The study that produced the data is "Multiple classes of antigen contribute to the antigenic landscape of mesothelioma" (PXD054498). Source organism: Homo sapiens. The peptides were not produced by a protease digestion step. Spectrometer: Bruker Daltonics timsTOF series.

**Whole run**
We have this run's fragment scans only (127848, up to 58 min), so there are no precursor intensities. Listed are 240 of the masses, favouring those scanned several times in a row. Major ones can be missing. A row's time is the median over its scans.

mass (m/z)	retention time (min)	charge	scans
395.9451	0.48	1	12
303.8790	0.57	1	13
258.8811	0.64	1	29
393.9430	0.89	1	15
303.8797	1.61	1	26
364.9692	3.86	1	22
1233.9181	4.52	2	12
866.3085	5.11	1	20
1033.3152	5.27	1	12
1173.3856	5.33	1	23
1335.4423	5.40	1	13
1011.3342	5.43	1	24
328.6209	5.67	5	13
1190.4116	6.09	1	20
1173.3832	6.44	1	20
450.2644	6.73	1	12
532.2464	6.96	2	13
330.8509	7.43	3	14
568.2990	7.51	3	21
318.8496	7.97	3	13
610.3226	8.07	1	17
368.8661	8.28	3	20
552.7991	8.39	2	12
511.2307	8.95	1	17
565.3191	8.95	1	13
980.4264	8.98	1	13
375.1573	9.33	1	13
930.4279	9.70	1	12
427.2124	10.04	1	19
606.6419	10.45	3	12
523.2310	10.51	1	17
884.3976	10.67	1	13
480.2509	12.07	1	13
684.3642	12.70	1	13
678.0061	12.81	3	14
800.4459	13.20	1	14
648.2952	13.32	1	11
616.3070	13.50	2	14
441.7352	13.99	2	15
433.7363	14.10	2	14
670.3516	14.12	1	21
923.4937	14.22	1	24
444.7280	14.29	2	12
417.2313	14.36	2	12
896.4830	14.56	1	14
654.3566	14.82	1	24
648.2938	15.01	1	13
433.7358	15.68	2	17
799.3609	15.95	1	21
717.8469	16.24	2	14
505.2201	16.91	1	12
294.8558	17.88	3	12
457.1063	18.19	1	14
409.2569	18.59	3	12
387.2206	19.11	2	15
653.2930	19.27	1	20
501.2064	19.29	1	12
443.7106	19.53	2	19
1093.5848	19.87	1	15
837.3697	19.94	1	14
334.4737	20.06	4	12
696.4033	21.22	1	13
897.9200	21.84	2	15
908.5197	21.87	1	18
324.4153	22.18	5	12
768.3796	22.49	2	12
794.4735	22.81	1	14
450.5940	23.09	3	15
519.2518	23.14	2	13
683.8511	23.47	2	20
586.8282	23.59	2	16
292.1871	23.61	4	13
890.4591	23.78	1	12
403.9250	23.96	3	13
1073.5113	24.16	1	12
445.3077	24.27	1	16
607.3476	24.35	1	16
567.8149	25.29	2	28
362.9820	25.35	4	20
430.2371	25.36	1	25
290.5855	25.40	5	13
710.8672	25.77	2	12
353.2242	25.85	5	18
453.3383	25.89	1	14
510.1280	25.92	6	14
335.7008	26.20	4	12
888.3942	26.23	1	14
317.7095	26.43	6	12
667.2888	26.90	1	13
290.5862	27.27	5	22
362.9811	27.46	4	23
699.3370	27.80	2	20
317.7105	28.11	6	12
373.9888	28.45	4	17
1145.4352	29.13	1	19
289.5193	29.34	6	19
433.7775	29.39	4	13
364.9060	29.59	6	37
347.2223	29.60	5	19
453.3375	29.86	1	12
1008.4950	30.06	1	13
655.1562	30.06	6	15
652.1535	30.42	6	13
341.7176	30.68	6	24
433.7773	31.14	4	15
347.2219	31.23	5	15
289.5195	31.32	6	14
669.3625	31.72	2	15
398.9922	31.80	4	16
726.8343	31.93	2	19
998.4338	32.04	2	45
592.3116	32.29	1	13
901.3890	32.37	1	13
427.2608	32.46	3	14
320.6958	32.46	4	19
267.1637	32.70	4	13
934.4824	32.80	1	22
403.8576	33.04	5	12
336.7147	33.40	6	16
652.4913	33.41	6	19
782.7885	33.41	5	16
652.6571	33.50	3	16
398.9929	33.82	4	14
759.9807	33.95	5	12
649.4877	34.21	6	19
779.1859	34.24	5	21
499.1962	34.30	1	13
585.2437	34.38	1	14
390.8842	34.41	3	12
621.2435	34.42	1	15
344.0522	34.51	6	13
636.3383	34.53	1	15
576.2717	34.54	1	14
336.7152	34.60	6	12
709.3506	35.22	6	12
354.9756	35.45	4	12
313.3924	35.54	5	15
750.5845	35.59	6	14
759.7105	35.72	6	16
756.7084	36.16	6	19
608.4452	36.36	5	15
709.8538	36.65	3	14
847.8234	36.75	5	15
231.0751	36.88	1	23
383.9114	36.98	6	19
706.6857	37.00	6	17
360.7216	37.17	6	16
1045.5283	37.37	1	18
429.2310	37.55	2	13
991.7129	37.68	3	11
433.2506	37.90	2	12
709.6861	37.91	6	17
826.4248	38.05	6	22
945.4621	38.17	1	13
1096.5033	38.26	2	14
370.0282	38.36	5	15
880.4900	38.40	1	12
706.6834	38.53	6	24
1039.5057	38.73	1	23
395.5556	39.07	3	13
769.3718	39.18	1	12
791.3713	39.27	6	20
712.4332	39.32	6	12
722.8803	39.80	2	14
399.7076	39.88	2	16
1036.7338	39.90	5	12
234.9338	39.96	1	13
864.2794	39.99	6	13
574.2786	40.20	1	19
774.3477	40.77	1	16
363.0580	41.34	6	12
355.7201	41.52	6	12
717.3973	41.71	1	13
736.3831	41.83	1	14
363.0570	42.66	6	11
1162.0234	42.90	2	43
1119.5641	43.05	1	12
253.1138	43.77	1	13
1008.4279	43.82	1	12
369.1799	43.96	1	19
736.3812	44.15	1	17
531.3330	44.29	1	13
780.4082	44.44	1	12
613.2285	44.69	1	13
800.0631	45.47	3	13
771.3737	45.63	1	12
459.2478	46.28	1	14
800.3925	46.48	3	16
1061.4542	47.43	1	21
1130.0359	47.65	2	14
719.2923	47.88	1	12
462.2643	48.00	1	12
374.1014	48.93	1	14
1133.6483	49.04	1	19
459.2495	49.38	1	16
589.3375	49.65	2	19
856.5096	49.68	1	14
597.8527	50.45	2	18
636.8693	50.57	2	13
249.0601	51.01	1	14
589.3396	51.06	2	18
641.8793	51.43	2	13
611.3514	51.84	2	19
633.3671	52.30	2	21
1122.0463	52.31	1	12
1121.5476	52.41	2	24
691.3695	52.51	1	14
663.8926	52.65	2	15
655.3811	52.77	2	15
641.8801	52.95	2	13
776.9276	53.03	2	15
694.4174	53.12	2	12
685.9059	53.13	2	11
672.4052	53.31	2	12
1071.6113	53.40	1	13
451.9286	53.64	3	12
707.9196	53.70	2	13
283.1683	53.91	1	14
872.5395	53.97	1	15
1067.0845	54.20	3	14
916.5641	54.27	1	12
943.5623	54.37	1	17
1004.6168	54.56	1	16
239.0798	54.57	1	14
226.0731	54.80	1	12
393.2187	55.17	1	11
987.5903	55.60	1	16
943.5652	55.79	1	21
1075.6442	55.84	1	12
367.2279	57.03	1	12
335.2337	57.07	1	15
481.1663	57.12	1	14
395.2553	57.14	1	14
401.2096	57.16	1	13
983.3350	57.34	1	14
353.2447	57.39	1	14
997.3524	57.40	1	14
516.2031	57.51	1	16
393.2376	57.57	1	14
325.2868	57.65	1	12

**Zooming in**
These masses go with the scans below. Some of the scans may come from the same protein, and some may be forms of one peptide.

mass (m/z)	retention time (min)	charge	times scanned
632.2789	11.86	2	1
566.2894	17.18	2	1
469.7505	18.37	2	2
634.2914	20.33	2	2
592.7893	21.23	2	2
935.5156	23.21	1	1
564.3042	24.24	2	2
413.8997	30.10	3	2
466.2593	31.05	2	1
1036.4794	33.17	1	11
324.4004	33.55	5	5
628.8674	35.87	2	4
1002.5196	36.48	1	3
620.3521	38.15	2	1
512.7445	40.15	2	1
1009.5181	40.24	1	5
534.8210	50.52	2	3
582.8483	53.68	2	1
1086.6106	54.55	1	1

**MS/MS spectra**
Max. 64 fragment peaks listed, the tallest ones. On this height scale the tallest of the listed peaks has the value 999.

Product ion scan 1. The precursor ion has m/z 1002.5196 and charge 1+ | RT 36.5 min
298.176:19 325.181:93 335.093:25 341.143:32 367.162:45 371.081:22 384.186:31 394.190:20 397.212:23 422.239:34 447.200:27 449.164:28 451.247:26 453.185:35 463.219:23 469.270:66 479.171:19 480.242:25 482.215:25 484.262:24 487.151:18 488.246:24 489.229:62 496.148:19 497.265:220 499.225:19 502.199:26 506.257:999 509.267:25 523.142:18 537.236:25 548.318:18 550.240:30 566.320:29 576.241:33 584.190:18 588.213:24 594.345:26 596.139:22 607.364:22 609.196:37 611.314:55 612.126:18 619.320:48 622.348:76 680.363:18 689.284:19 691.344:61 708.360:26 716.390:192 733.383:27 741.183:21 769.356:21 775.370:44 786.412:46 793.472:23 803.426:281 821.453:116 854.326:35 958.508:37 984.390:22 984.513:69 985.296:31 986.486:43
Top candidate: AQSPIPNLY 0.99
Protein: All-trans-retinol 13,14-reductase (RETSAT, Q6NUM9)
Fragment matches:
y4+: 506.26
y7+: 803.43
b5+: 497.27
y6+: 716.39
b8+: 821.45
int(IPN): 325.18
precursor-H2O+: 984.51
a5+: 469.27
y4-NH3+: 489.23
b7-NH3+: 691.34
y7-NH3+: 786.41
b4-NH3+: 367.16
int(PIPN): 422.24
b4+: 384.19
b7+: 708.36
b5-NH3+: 480.24
y4-H2O+: 488.25
int(SPI): 298.18
a7+: 680.36

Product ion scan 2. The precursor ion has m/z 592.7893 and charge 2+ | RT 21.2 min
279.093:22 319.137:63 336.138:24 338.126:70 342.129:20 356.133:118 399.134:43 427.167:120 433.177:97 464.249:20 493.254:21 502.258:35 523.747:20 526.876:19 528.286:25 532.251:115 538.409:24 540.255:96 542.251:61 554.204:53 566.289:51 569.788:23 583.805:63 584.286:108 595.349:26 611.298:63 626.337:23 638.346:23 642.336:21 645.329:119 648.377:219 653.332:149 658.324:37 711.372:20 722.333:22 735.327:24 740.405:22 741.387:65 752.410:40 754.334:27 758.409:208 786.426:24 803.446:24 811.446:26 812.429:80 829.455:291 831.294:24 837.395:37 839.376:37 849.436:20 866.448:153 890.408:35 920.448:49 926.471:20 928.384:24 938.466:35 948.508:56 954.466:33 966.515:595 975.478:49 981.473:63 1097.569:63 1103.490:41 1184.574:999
Top candidate: SMHALLVNHY 0.99
Protein: All-trans-retinol 13,14-reductase (RETSAT, Q6NUM9)
Fragment matches:
precursor+: 1184.57
y8+: 966.52
y7+: 829.46
y6+: 758.41
b8+: 866.45
b6+: 653.33
b4+: 427.17
y5+: 645.33
b3+: 356.13
y4+: 532.25
precursor-NH3++: 584.29
y3+: 433.18
b5+: 540.26
y7-NH3+: 812.43
b3-H2O+: 338.13
y6-NH3+: 741.39
precursor-H2O++: 583.81
y9+: 1097.57
y2+: 319.14
b7+: 752.41
b9++: 502.26
b9-H2O++: 493.25
b8-NH3+: 849.44

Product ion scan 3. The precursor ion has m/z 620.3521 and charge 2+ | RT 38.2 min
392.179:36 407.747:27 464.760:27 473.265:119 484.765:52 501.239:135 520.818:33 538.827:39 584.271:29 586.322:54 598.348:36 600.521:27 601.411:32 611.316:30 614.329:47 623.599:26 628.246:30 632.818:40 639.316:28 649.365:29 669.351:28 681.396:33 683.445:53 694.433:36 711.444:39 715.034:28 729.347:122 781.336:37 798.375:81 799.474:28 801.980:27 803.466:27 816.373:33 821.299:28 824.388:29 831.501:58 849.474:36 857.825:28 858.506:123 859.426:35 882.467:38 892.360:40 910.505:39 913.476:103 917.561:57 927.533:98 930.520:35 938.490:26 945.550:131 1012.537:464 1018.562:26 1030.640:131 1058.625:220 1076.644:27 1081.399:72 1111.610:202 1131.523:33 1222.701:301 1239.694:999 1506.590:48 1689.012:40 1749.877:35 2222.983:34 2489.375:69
Top candidate: KVVDRIFSLY 0.99
Protein: Serine/threonine-protein kinase SMG1 (SMG1, Q96Q15)
Fragment matches:
precursor+: 1239.69
y8+: 1012.54
b9+: 1058.63
y9+: 1111.61
b8+: 945.55
a9+: 1030.64
b7+: 858.51
b8++: 473.27
y7+: 913.48
b8-H2O+: 927.53
a6+: 683.45
b6+: 711.44
b6-NH3+: 694.43
b5+: 598.35
b9-H2O++: 520.82
b8-NH3++: 464.76

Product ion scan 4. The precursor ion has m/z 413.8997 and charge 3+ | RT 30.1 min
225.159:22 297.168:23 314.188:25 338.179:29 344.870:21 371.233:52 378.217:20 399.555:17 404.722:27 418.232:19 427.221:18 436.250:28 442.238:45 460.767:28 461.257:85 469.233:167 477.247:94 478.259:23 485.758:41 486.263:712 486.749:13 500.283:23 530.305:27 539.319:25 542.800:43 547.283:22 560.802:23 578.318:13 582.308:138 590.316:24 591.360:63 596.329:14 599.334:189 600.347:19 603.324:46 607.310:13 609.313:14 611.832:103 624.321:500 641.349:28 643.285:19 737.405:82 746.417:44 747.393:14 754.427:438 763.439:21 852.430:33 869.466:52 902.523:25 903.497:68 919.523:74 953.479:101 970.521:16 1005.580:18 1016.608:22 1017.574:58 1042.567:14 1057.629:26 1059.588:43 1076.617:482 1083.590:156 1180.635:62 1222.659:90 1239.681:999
Top candidate: RLTDIFRRY 0.99
Protein: Programmed cell death protein 6 (PDCD6, O75340)
Fragment matches:
precursor+: 1239.68
b4+: 486.26
y4-NH3+: 624.32
y5+: 754.43
b5+: 599.33
b4-NH3+: 469.23
y8+: 1083.59
b5-NH3+: 582.31
y7-NH3+: 953.48
y3-NH3+: 477.25
y5-NH3+: 737.41
y6+: 869.47
b3+: 371.23
b6+: 746.42
y7++: 485.76
y6-NH3+: 852.43
y2+: 338.18
y4+: 641.35
b7+: 902.52
y3-NH3+ iso1: 478.26
b5+ iso1: 600.35
y7+: 970.52

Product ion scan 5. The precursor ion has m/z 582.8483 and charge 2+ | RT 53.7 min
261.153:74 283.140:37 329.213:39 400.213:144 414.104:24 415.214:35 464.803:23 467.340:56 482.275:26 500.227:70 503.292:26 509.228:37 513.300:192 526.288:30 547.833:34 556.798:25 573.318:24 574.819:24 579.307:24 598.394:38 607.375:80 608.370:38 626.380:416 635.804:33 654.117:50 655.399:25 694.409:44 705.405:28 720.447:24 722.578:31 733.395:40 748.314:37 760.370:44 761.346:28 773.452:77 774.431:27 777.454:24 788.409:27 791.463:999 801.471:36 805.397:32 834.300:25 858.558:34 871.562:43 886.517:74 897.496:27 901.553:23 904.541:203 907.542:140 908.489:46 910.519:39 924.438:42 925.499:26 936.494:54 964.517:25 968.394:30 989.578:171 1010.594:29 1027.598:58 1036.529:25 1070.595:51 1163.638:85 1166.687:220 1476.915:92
Top candidate: LFIPSSKLLF 0.99
Protein: Serine/threonine-protein kinase SMG1 (SMG1, Q96Q15)
Fragment matches:
y7+: 791.46
int(PSSKLL): 626.38
y8+: 904.54
int(PSSKL): 513.30
int(PSSK): 400.21
y5+: 607.38
b7+: 773.45
b2+: 261.15
b8+: 886.52
y6+: 694.41
int(SKL): 329.21
y5+ iso1: 608.37
y7-NH3+: 774.43

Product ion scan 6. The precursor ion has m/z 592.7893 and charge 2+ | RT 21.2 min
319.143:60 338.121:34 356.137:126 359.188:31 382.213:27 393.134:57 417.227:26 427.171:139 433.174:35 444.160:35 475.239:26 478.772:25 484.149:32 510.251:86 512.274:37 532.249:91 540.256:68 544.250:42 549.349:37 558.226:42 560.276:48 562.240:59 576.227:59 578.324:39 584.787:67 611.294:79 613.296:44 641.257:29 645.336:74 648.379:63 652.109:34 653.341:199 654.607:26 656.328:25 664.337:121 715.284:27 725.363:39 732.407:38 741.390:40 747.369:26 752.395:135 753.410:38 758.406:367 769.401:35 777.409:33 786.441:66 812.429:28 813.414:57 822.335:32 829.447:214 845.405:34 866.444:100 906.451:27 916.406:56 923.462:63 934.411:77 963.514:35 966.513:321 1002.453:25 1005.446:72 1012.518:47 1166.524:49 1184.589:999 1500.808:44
Same precursor as scan 2 and at about the same time. Shared peaks include that scan's b8+, y2+, y3+, y4+, y5+, y6+, y7+ and y8+.
Top candidate: SMHALLVNHY 0.99
Protein: All-trans-retinol 13,14-reductase (RETSAT, Q6NUM9)
Fragment matches:
precursor+: 1184.59
y6+: 758.41
y8+: 966.51
y7+: 829.45
b6+: 653.34
b4+: 427.17
b7+: 752.40
b3+: 356.14
b8+: 866.44
y4+: 532.25
y5+: 645.34
b5+: 540.26
y2+: 319.14
y6-NH3+: 741.39
b7+ iso1: 753.41
y3+: 433.17
b3-H2O+: 338.12
y7-NH3+: 812.43
y8-NH3++: 475.24

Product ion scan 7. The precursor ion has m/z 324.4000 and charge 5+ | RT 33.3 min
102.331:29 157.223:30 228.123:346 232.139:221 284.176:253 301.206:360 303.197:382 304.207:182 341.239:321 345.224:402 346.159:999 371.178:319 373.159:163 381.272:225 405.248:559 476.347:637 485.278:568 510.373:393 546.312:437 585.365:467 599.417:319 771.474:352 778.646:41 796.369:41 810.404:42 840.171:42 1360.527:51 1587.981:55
Top candidate: unknown

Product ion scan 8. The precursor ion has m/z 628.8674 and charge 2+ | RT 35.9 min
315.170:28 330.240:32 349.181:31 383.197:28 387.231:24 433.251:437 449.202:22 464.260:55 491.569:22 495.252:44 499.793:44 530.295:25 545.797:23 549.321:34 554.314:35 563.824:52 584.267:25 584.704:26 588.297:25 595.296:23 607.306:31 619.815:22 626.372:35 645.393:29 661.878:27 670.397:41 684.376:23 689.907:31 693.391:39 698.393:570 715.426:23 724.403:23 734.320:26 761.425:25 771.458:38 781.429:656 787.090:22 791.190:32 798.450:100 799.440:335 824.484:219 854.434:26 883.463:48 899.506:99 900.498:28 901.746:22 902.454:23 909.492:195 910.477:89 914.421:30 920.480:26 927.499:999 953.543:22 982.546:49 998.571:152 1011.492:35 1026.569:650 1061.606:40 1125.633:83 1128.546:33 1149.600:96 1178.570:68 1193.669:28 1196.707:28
Top candidate: RYLPPATQVVL 0.99
Protein: Eukaryotic initiation factor 4A-III (EIF4A3, P38919)
Fragment matches:
b8+: 927.50
b7-H2O+: 781.43
b9+: 1026.57
b6+: 698.39
b3+: 433.25
b7+: 799.44
y8+: 824.48
b8-H2O+: 909.49
a9+: 998.57
a8+: 899.51
b8-NH3+: 910.48
b10+: 1125.63
b8++: 464.26
int(PPATQ): 495.25
a6+: 670.40
b10-H2O++: 554.31
y3+: 330.24
a8+ iso1: 900.50

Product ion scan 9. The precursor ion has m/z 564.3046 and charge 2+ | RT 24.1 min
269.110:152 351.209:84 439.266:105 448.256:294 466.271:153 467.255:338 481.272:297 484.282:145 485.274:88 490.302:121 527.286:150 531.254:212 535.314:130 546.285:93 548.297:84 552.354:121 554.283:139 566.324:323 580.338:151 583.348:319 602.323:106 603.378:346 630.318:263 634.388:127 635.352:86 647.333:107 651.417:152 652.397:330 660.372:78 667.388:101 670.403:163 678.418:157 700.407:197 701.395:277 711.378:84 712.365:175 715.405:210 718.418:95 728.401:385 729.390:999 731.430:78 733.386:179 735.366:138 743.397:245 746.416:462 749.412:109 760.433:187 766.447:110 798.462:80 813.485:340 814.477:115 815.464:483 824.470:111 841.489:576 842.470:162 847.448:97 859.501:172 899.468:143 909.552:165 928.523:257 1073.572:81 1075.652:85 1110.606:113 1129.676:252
Top candidate: QQKVVYLSY 0.99
Protein: Macrosialin (CD68, P34810)
Fragment matches:
b6-NH3+: 729.39
b7-H2O+: 841.49
b6+: 746.42
b6-H2O+: 728.40
b4-NH3+: 467.26
b5-NH3+: 566.32
b5+: 583.35
b8-H2O+: 928.52
y6+: 743.40
b7+: 859.50
b7-NH3+: 842.47
b4-H2O+: 466.27
y2+: 269.11
b4+: 484.28
int(KVVY): 490.30
a6+: 718.42

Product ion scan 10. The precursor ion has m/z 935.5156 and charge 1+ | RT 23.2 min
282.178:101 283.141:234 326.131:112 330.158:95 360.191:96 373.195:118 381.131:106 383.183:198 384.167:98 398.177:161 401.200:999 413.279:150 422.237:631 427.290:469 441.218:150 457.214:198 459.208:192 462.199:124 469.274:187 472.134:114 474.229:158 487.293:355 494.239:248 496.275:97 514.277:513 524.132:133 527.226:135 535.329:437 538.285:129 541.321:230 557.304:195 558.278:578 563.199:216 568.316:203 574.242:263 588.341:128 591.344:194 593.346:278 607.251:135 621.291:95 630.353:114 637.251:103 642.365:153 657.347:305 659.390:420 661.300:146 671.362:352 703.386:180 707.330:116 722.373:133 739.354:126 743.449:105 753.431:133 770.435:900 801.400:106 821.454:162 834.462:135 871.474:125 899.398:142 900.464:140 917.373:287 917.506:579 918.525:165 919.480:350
Top candidate: TLEGIKQF 0.90
Protein: Eukaryotic initiation factor 4A-III (EIF4A3, P38919) (or a close relative)
Fragment matches:
b4+: 401.20
b7+: 770.44
y3+: 422.24
precursor-H2O+: 917.51
b5+: 514.28
y4+: 535.33
b4-H2O+: 383.18
y6-H2O+: 703.39
precursor-H2O+ iso1: 918.53
b6+: 642.37
y7+: 834.46
b5-H2O+: 496.28

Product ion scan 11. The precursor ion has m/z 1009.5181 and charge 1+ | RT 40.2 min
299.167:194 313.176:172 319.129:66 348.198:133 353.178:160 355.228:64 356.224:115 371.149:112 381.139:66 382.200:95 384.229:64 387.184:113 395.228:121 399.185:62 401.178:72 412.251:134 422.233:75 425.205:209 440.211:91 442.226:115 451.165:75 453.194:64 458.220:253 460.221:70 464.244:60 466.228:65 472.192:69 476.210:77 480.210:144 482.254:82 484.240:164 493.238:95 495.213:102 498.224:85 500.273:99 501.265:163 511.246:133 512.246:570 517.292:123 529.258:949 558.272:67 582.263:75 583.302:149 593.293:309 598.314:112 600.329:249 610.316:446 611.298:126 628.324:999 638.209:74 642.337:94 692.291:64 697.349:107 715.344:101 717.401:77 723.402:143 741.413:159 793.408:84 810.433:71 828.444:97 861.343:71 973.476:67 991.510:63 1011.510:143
Top candidate: SELQAVLSY 0.99
Protein: All-trans-retinol 13,14-reductase (RETSAT, Q6NUM9)
Fragment matches:
b6+: 628.32
b5+: 529.26
b5-NH3+: 512.25
b6-H2O+: 610.32
b4+: 458.22
a6+: 600.33
int(QAV): 299.17
a5+: 501.27
b7+: 741.41
b7-H2O+: 723.40
int(LQAV): 412.25
b5-H2O+: 511.25
b6-NH3+: 611.30
int(ELQA): 442.23
b8+: 828.44
y3+: 382.20
b4-H2O+: 440.21
b8-H2O+: 810.43
precursor-H2O+: 991.51

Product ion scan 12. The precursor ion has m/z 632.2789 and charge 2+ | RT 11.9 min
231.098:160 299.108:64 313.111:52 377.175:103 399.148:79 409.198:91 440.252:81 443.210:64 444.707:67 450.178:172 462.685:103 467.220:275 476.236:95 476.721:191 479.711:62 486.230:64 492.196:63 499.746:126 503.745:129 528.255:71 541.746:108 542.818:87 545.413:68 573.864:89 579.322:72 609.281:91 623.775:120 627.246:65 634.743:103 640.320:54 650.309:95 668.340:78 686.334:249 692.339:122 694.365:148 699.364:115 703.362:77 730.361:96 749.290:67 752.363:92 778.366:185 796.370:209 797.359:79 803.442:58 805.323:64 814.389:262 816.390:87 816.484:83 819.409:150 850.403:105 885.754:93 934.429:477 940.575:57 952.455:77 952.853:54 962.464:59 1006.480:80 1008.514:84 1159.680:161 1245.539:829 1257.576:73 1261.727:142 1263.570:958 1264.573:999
Top candidate: EEGEKIQHMY 0.85 / something unlisted 0.15
Protein: WD repeat and FYVE domain-containing protein 3 (WDFY3, Q8IZQ1)
Fragment matches:
precursor+ iso1: 1264.57
precursor+: 1263.57
b8-NH3+: 934.43
b8-H2O++: 467.22
b7+: 814.39
b6+: 686.33
b7-H2O+: 796.37
y3+: 450.18
a2+: 231.10
y6+: 819.41
precursor-NH3++: 623.78
b9++: 541.75
b8++: 476.24
b7-NH3+: 797.36
y2+: 313.11

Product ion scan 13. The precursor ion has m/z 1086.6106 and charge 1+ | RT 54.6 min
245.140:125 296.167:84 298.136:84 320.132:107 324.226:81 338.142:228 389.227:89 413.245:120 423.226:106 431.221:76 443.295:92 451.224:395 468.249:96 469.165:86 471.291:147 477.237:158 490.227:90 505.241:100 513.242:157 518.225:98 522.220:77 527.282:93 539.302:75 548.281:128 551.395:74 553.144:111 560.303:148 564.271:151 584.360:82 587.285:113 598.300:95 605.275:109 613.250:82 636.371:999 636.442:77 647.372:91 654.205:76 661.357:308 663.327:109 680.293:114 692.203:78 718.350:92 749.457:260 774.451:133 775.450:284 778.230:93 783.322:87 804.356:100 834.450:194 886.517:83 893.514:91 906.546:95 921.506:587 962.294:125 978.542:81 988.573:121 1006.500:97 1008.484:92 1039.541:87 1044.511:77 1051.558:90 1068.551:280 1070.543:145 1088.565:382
Top candidate: AEHIPLLFF 0.90
Protein: All-trans-retinol 13,14-reductase (RETSAT, Q6NUM9)
Fragment matches:
y5+: 636.37
b8+: 921.51
b4+: 451.22
b6+: 661.36
precursor-H2O+: 1068.55
y6+: 749.46
b3+: 338.14
int(EHIP): 477.24
int(PLLF): 471.29
b7+: 774.45
b5+: 548.28
a4+: 423.23
a8+: 893.51
y7+: 886.52
int(IPL): 324.23
y4+: 539.30

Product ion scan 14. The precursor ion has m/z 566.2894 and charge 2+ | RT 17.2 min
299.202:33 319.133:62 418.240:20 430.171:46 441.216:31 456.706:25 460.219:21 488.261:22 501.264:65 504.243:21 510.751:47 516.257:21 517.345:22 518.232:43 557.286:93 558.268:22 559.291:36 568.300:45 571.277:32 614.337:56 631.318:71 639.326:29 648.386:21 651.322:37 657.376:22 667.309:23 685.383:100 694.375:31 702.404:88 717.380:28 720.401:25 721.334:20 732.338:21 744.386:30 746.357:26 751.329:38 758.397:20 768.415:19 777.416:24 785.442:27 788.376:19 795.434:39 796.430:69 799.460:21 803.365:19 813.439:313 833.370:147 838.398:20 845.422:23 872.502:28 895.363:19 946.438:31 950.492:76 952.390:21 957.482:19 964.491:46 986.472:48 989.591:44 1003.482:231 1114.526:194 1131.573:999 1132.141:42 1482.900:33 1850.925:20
Top candidate: KGISDLAQHY 0.99
Protein: T-complex protein 1 subunit gamma (CCT3, P49368)
Fragment matches:
precursor+: 1131.57
b8+: 813.44
y9+: 1003.48
y7+: 833.37
b7+: 685.38
precursor-H2O++: 557.29
b9+: 950.49
y5+: 631.32
b8-NH3+: 796.43
b5+: 501.26
y2+: 319.13
b6+: 614.34
y9-NH3+: 986.47
y3-NH3+: 430.17
y4+: 518.23
b8-H2O+: 795.43
b3+: 299.20
y8+: 946.44
a8+: 785.44
y6+: 746.36

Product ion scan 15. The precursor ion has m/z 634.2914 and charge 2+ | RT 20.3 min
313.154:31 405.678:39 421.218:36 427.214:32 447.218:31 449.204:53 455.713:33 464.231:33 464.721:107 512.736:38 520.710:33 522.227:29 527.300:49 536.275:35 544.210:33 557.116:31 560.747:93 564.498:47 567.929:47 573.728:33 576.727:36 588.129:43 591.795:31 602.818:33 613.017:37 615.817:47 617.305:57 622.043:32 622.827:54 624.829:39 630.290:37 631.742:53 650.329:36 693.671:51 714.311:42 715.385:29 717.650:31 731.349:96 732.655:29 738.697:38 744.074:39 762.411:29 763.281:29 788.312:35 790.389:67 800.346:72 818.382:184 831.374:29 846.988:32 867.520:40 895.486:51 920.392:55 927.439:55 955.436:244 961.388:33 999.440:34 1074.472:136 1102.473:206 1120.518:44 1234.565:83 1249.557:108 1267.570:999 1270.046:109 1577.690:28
Top candidate: RYEPANSHFF 0.99
Protein: WD repeat and FYVE domain-containing protein 3 (WDFY3, Q8IZQ1)
Fragment matches:
precursor+: 1267.57
b8+: 955.44
b9+: 1102.47
b7+: 818.38
b6+: 731.35
b7-H2O+: 800.35
a7+: 790.39
b5+: 617.31
a8+: 927.44
b3+: 449.20
b6-NH3+: 714.31
a3+: 421.22
y2+: 313.15

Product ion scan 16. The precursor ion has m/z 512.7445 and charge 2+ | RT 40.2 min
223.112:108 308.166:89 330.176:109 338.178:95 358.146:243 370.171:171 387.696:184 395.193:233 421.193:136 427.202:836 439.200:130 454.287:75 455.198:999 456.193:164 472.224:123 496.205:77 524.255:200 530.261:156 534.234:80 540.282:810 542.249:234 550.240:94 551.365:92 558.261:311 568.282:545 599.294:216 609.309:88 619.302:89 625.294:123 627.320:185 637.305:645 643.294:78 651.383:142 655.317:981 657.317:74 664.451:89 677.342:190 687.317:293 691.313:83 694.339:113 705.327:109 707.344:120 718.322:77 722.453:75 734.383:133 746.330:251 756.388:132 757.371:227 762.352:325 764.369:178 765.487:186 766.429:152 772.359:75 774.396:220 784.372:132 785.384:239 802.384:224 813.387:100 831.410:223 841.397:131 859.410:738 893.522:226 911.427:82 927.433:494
Top candidate: PYGHLSFGF 0.99
Protein: Macrosialin (CD68, P34810)
Fragment matches:
b4+: 455.20
b6+: 655.32
a4+: 427.20
a5+: 540.28
b8+: 859.41
b6-H2O+: 637.31
b5+: 568.28
y8+: 927.43
int(YGH): 358.15
b7+: 802.38
a8+: 831.41
a7+: 774.40
a6+: 627.32
y7+: 764.37
y3+: 370.17
b8-H2O++: 421.19
b7-H2O+: 784.37
b8-H2O+: 841.40
y4-H2O+: 439.20
y6+: 707.34
y2+: 223.11
int(HLS): 338.18
int(GHL): 308.17

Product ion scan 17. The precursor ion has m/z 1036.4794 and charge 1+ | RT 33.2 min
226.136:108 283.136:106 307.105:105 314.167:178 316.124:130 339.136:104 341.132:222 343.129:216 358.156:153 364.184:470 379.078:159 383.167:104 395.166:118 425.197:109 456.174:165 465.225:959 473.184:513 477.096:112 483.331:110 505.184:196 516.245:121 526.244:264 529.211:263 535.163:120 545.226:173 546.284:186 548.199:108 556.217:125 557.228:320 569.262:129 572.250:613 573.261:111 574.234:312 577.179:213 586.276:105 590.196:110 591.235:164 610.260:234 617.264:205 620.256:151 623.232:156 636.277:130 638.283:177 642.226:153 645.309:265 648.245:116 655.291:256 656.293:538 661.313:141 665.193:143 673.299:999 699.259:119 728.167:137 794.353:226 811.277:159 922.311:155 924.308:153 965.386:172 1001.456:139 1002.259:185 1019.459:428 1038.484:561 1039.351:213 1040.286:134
Top candidate: EEVDVTPTF 0.99
Protein: Eukaryotic initiation factor 4A-III (EIF4A3, P38919)
Fragment matches:
b6+: 673.30
y4+: 465.23
b5+: 572.25
b4+: 473.18
y3+: 364.18
precursor-NH3+: 1019.46
a6+: 645.31
b6-H2O+: 655.29
y5-H2O+: 546.28
int(VDV): 314.17
b3+: 358.16
y6-H2O+: 661.31
b5+ iso1: 573.26

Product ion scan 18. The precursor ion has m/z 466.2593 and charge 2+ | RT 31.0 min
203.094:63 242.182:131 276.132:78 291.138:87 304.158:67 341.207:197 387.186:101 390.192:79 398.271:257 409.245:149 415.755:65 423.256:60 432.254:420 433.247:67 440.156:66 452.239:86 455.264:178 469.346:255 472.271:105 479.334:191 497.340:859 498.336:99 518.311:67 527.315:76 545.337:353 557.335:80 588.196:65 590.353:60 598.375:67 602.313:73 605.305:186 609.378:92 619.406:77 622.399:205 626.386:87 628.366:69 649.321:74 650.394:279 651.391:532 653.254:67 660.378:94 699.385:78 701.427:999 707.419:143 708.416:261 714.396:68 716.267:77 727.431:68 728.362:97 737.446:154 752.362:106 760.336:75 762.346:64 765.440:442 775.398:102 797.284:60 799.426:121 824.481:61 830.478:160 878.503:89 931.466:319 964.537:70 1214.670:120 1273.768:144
Top candidate: TEGVIKVW 0.99
Protein: Serine/threonine-protein kinase SMG1 (SMG1, Q96Q15)
Fragment matches:
y6+: 701.43
y3+: 432.25
y4+: 545.34
int(GVIK): 398.27
y7+: 830.48
b4+: 387.19
b6+: 628.37
b7+: 727.43
y2+: 304.16
y7++: 415.76
a2+: 203.09

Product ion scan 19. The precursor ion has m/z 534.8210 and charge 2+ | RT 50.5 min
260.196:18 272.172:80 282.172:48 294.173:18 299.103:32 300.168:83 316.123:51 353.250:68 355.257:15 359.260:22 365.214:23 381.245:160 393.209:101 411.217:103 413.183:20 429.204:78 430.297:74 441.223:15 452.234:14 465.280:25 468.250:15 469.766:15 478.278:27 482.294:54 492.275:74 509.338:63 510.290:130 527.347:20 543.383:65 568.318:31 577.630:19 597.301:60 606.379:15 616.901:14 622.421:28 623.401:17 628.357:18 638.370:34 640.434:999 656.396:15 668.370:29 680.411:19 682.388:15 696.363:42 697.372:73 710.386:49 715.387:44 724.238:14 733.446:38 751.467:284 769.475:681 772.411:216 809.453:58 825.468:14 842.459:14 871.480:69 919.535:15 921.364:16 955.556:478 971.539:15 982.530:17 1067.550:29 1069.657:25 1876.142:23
Top candidate: IWEPLAVKL 0.99
Protein: T-complex protein 1 subunit gamma (CCT3, P49368)
Fragment matches:
y6+: 640.43
y7+: 769.48
y8+: 955.56
y7-H2O+: 751.47
int(PLAV): 381.25
int(EPLA): 411.22
b2+: 300.17
a2+: 272.17
b3+: 429.20
y4+: 430.30
y5+: 543.38
int(PLAVK): 509.34
b7+: 809.45
int(WE): 316.12
b6+: 710.39
y8++: 478.28
y3+: 359.26
int(WEP): 413.18
y2+: 260.20
y6-NH3+: 623.40
y8-NH3++: 469.77
a6+: 682.39
b8-H2O+: 919.54

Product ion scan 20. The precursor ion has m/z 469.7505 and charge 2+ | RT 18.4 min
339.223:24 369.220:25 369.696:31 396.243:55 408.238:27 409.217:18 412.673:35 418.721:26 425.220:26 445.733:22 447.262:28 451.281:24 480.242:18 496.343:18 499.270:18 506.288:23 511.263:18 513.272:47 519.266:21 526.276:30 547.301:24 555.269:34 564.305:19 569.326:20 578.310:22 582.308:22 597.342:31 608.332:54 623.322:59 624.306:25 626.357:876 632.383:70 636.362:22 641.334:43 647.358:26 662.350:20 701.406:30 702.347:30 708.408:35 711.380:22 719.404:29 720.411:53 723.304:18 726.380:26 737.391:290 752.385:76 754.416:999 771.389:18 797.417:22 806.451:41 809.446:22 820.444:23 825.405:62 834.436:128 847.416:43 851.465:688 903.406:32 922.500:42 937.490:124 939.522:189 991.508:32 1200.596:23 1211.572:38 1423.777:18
Top candidate: SPQIISFF 0.50 / SPIQISFF 0.35
Protein: Tumor necrosis factor receptor superfamily member 9 (TNFRSF9, Q07011), if the peptide is right
Fragment matches for the leading candidate:
y6+: 754.42
b6+: 626.36
y7+: 851.47
y6-NH3+: 737.39
y7-NH3+: 834.44
b6-H2O+: 608.33
y4+: 513.27
b4-H2O+: 408.24
b4-NH3+: 409.22

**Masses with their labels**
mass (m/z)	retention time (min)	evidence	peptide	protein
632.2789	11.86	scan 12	EEGEKIQHMY	WDFY3
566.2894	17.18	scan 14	KGISDLAQHY	CCT3
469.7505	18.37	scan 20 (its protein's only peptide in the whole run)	SPQIISFF (uncertain)	TNFRSF9, if the peptide is right (rests on one peptide)
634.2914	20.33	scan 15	RYEPANSHFF	WDFY3
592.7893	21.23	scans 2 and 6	SMHALLVNHY	RETSAT
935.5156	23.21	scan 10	TLEGIKQF	EIF4A3 (or a close relative)
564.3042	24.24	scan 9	QQKVVYLSY	CD68
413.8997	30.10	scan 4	RLTDIFRRY	PDCD6
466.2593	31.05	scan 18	TEGVIKVW	SMG1
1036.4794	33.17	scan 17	EEVDVTPTF	EIF4A3
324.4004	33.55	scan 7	unassigned	-
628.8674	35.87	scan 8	RYLPPATQVVL	EIF4A3
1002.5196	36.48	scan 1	AQSPIPNLY	RETSAT
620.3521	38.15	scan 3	KVVDRIFSLY	SMG1
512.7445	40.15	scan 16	PYGHLSFGF	CD68
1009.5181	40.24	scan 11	SELQAVLSY	RETSAT
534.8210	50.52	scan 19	IWEPLAVKL	CCT3
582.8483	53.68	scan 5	LFIPSSKLLF	SMG1
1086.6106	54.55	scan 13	AEHIPLLFF	RETSAT

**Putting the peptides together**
- Scans 1, 2, 6, 11 and 13: 4 peptides of All-trans-retinol 13,14-reductase (RETSAT, Q6NUM9). These scans cover residues 253-261, 276-285, 432-440 and 554-562 of its 610 residues.
- Scans 3, 5 and 18: 3 peptides of Serine/threonine-protein kinase SMG1 (SMG1, Q96Q15). These scans cover residues 523-532, 1726-1733 and 1735-1744 of its 3661 residues.
- Scans 8, 10 and 17: 3 peptides of Eukaryotic initiation factor 4A-III (EIF4A3, P38919). These scans cover residues 32-40, 206-216 and 247-254 of its 411 residues. 1 of the peptides could also come from a close relative.
- Scans 9 and 16: 2 peptides of Macrosialin (CD68, P34810). These scans cover residues 219-227 and 232-240 of its 354 residues.
- Scans 12 and 15: 2 peptides of WD repeat and FYVE domain-containing protein 3 (WDFY3, Q8IZQ1). These scans cover residues 697-706 and 2531-2540 of its 3526 residues.
- Scans 14 and 19: 2 peptides of T-complex protein 1 subunit gamma (CCT3, P49368). These scans cover residues 294-303 and 495-503 of its 545 residues.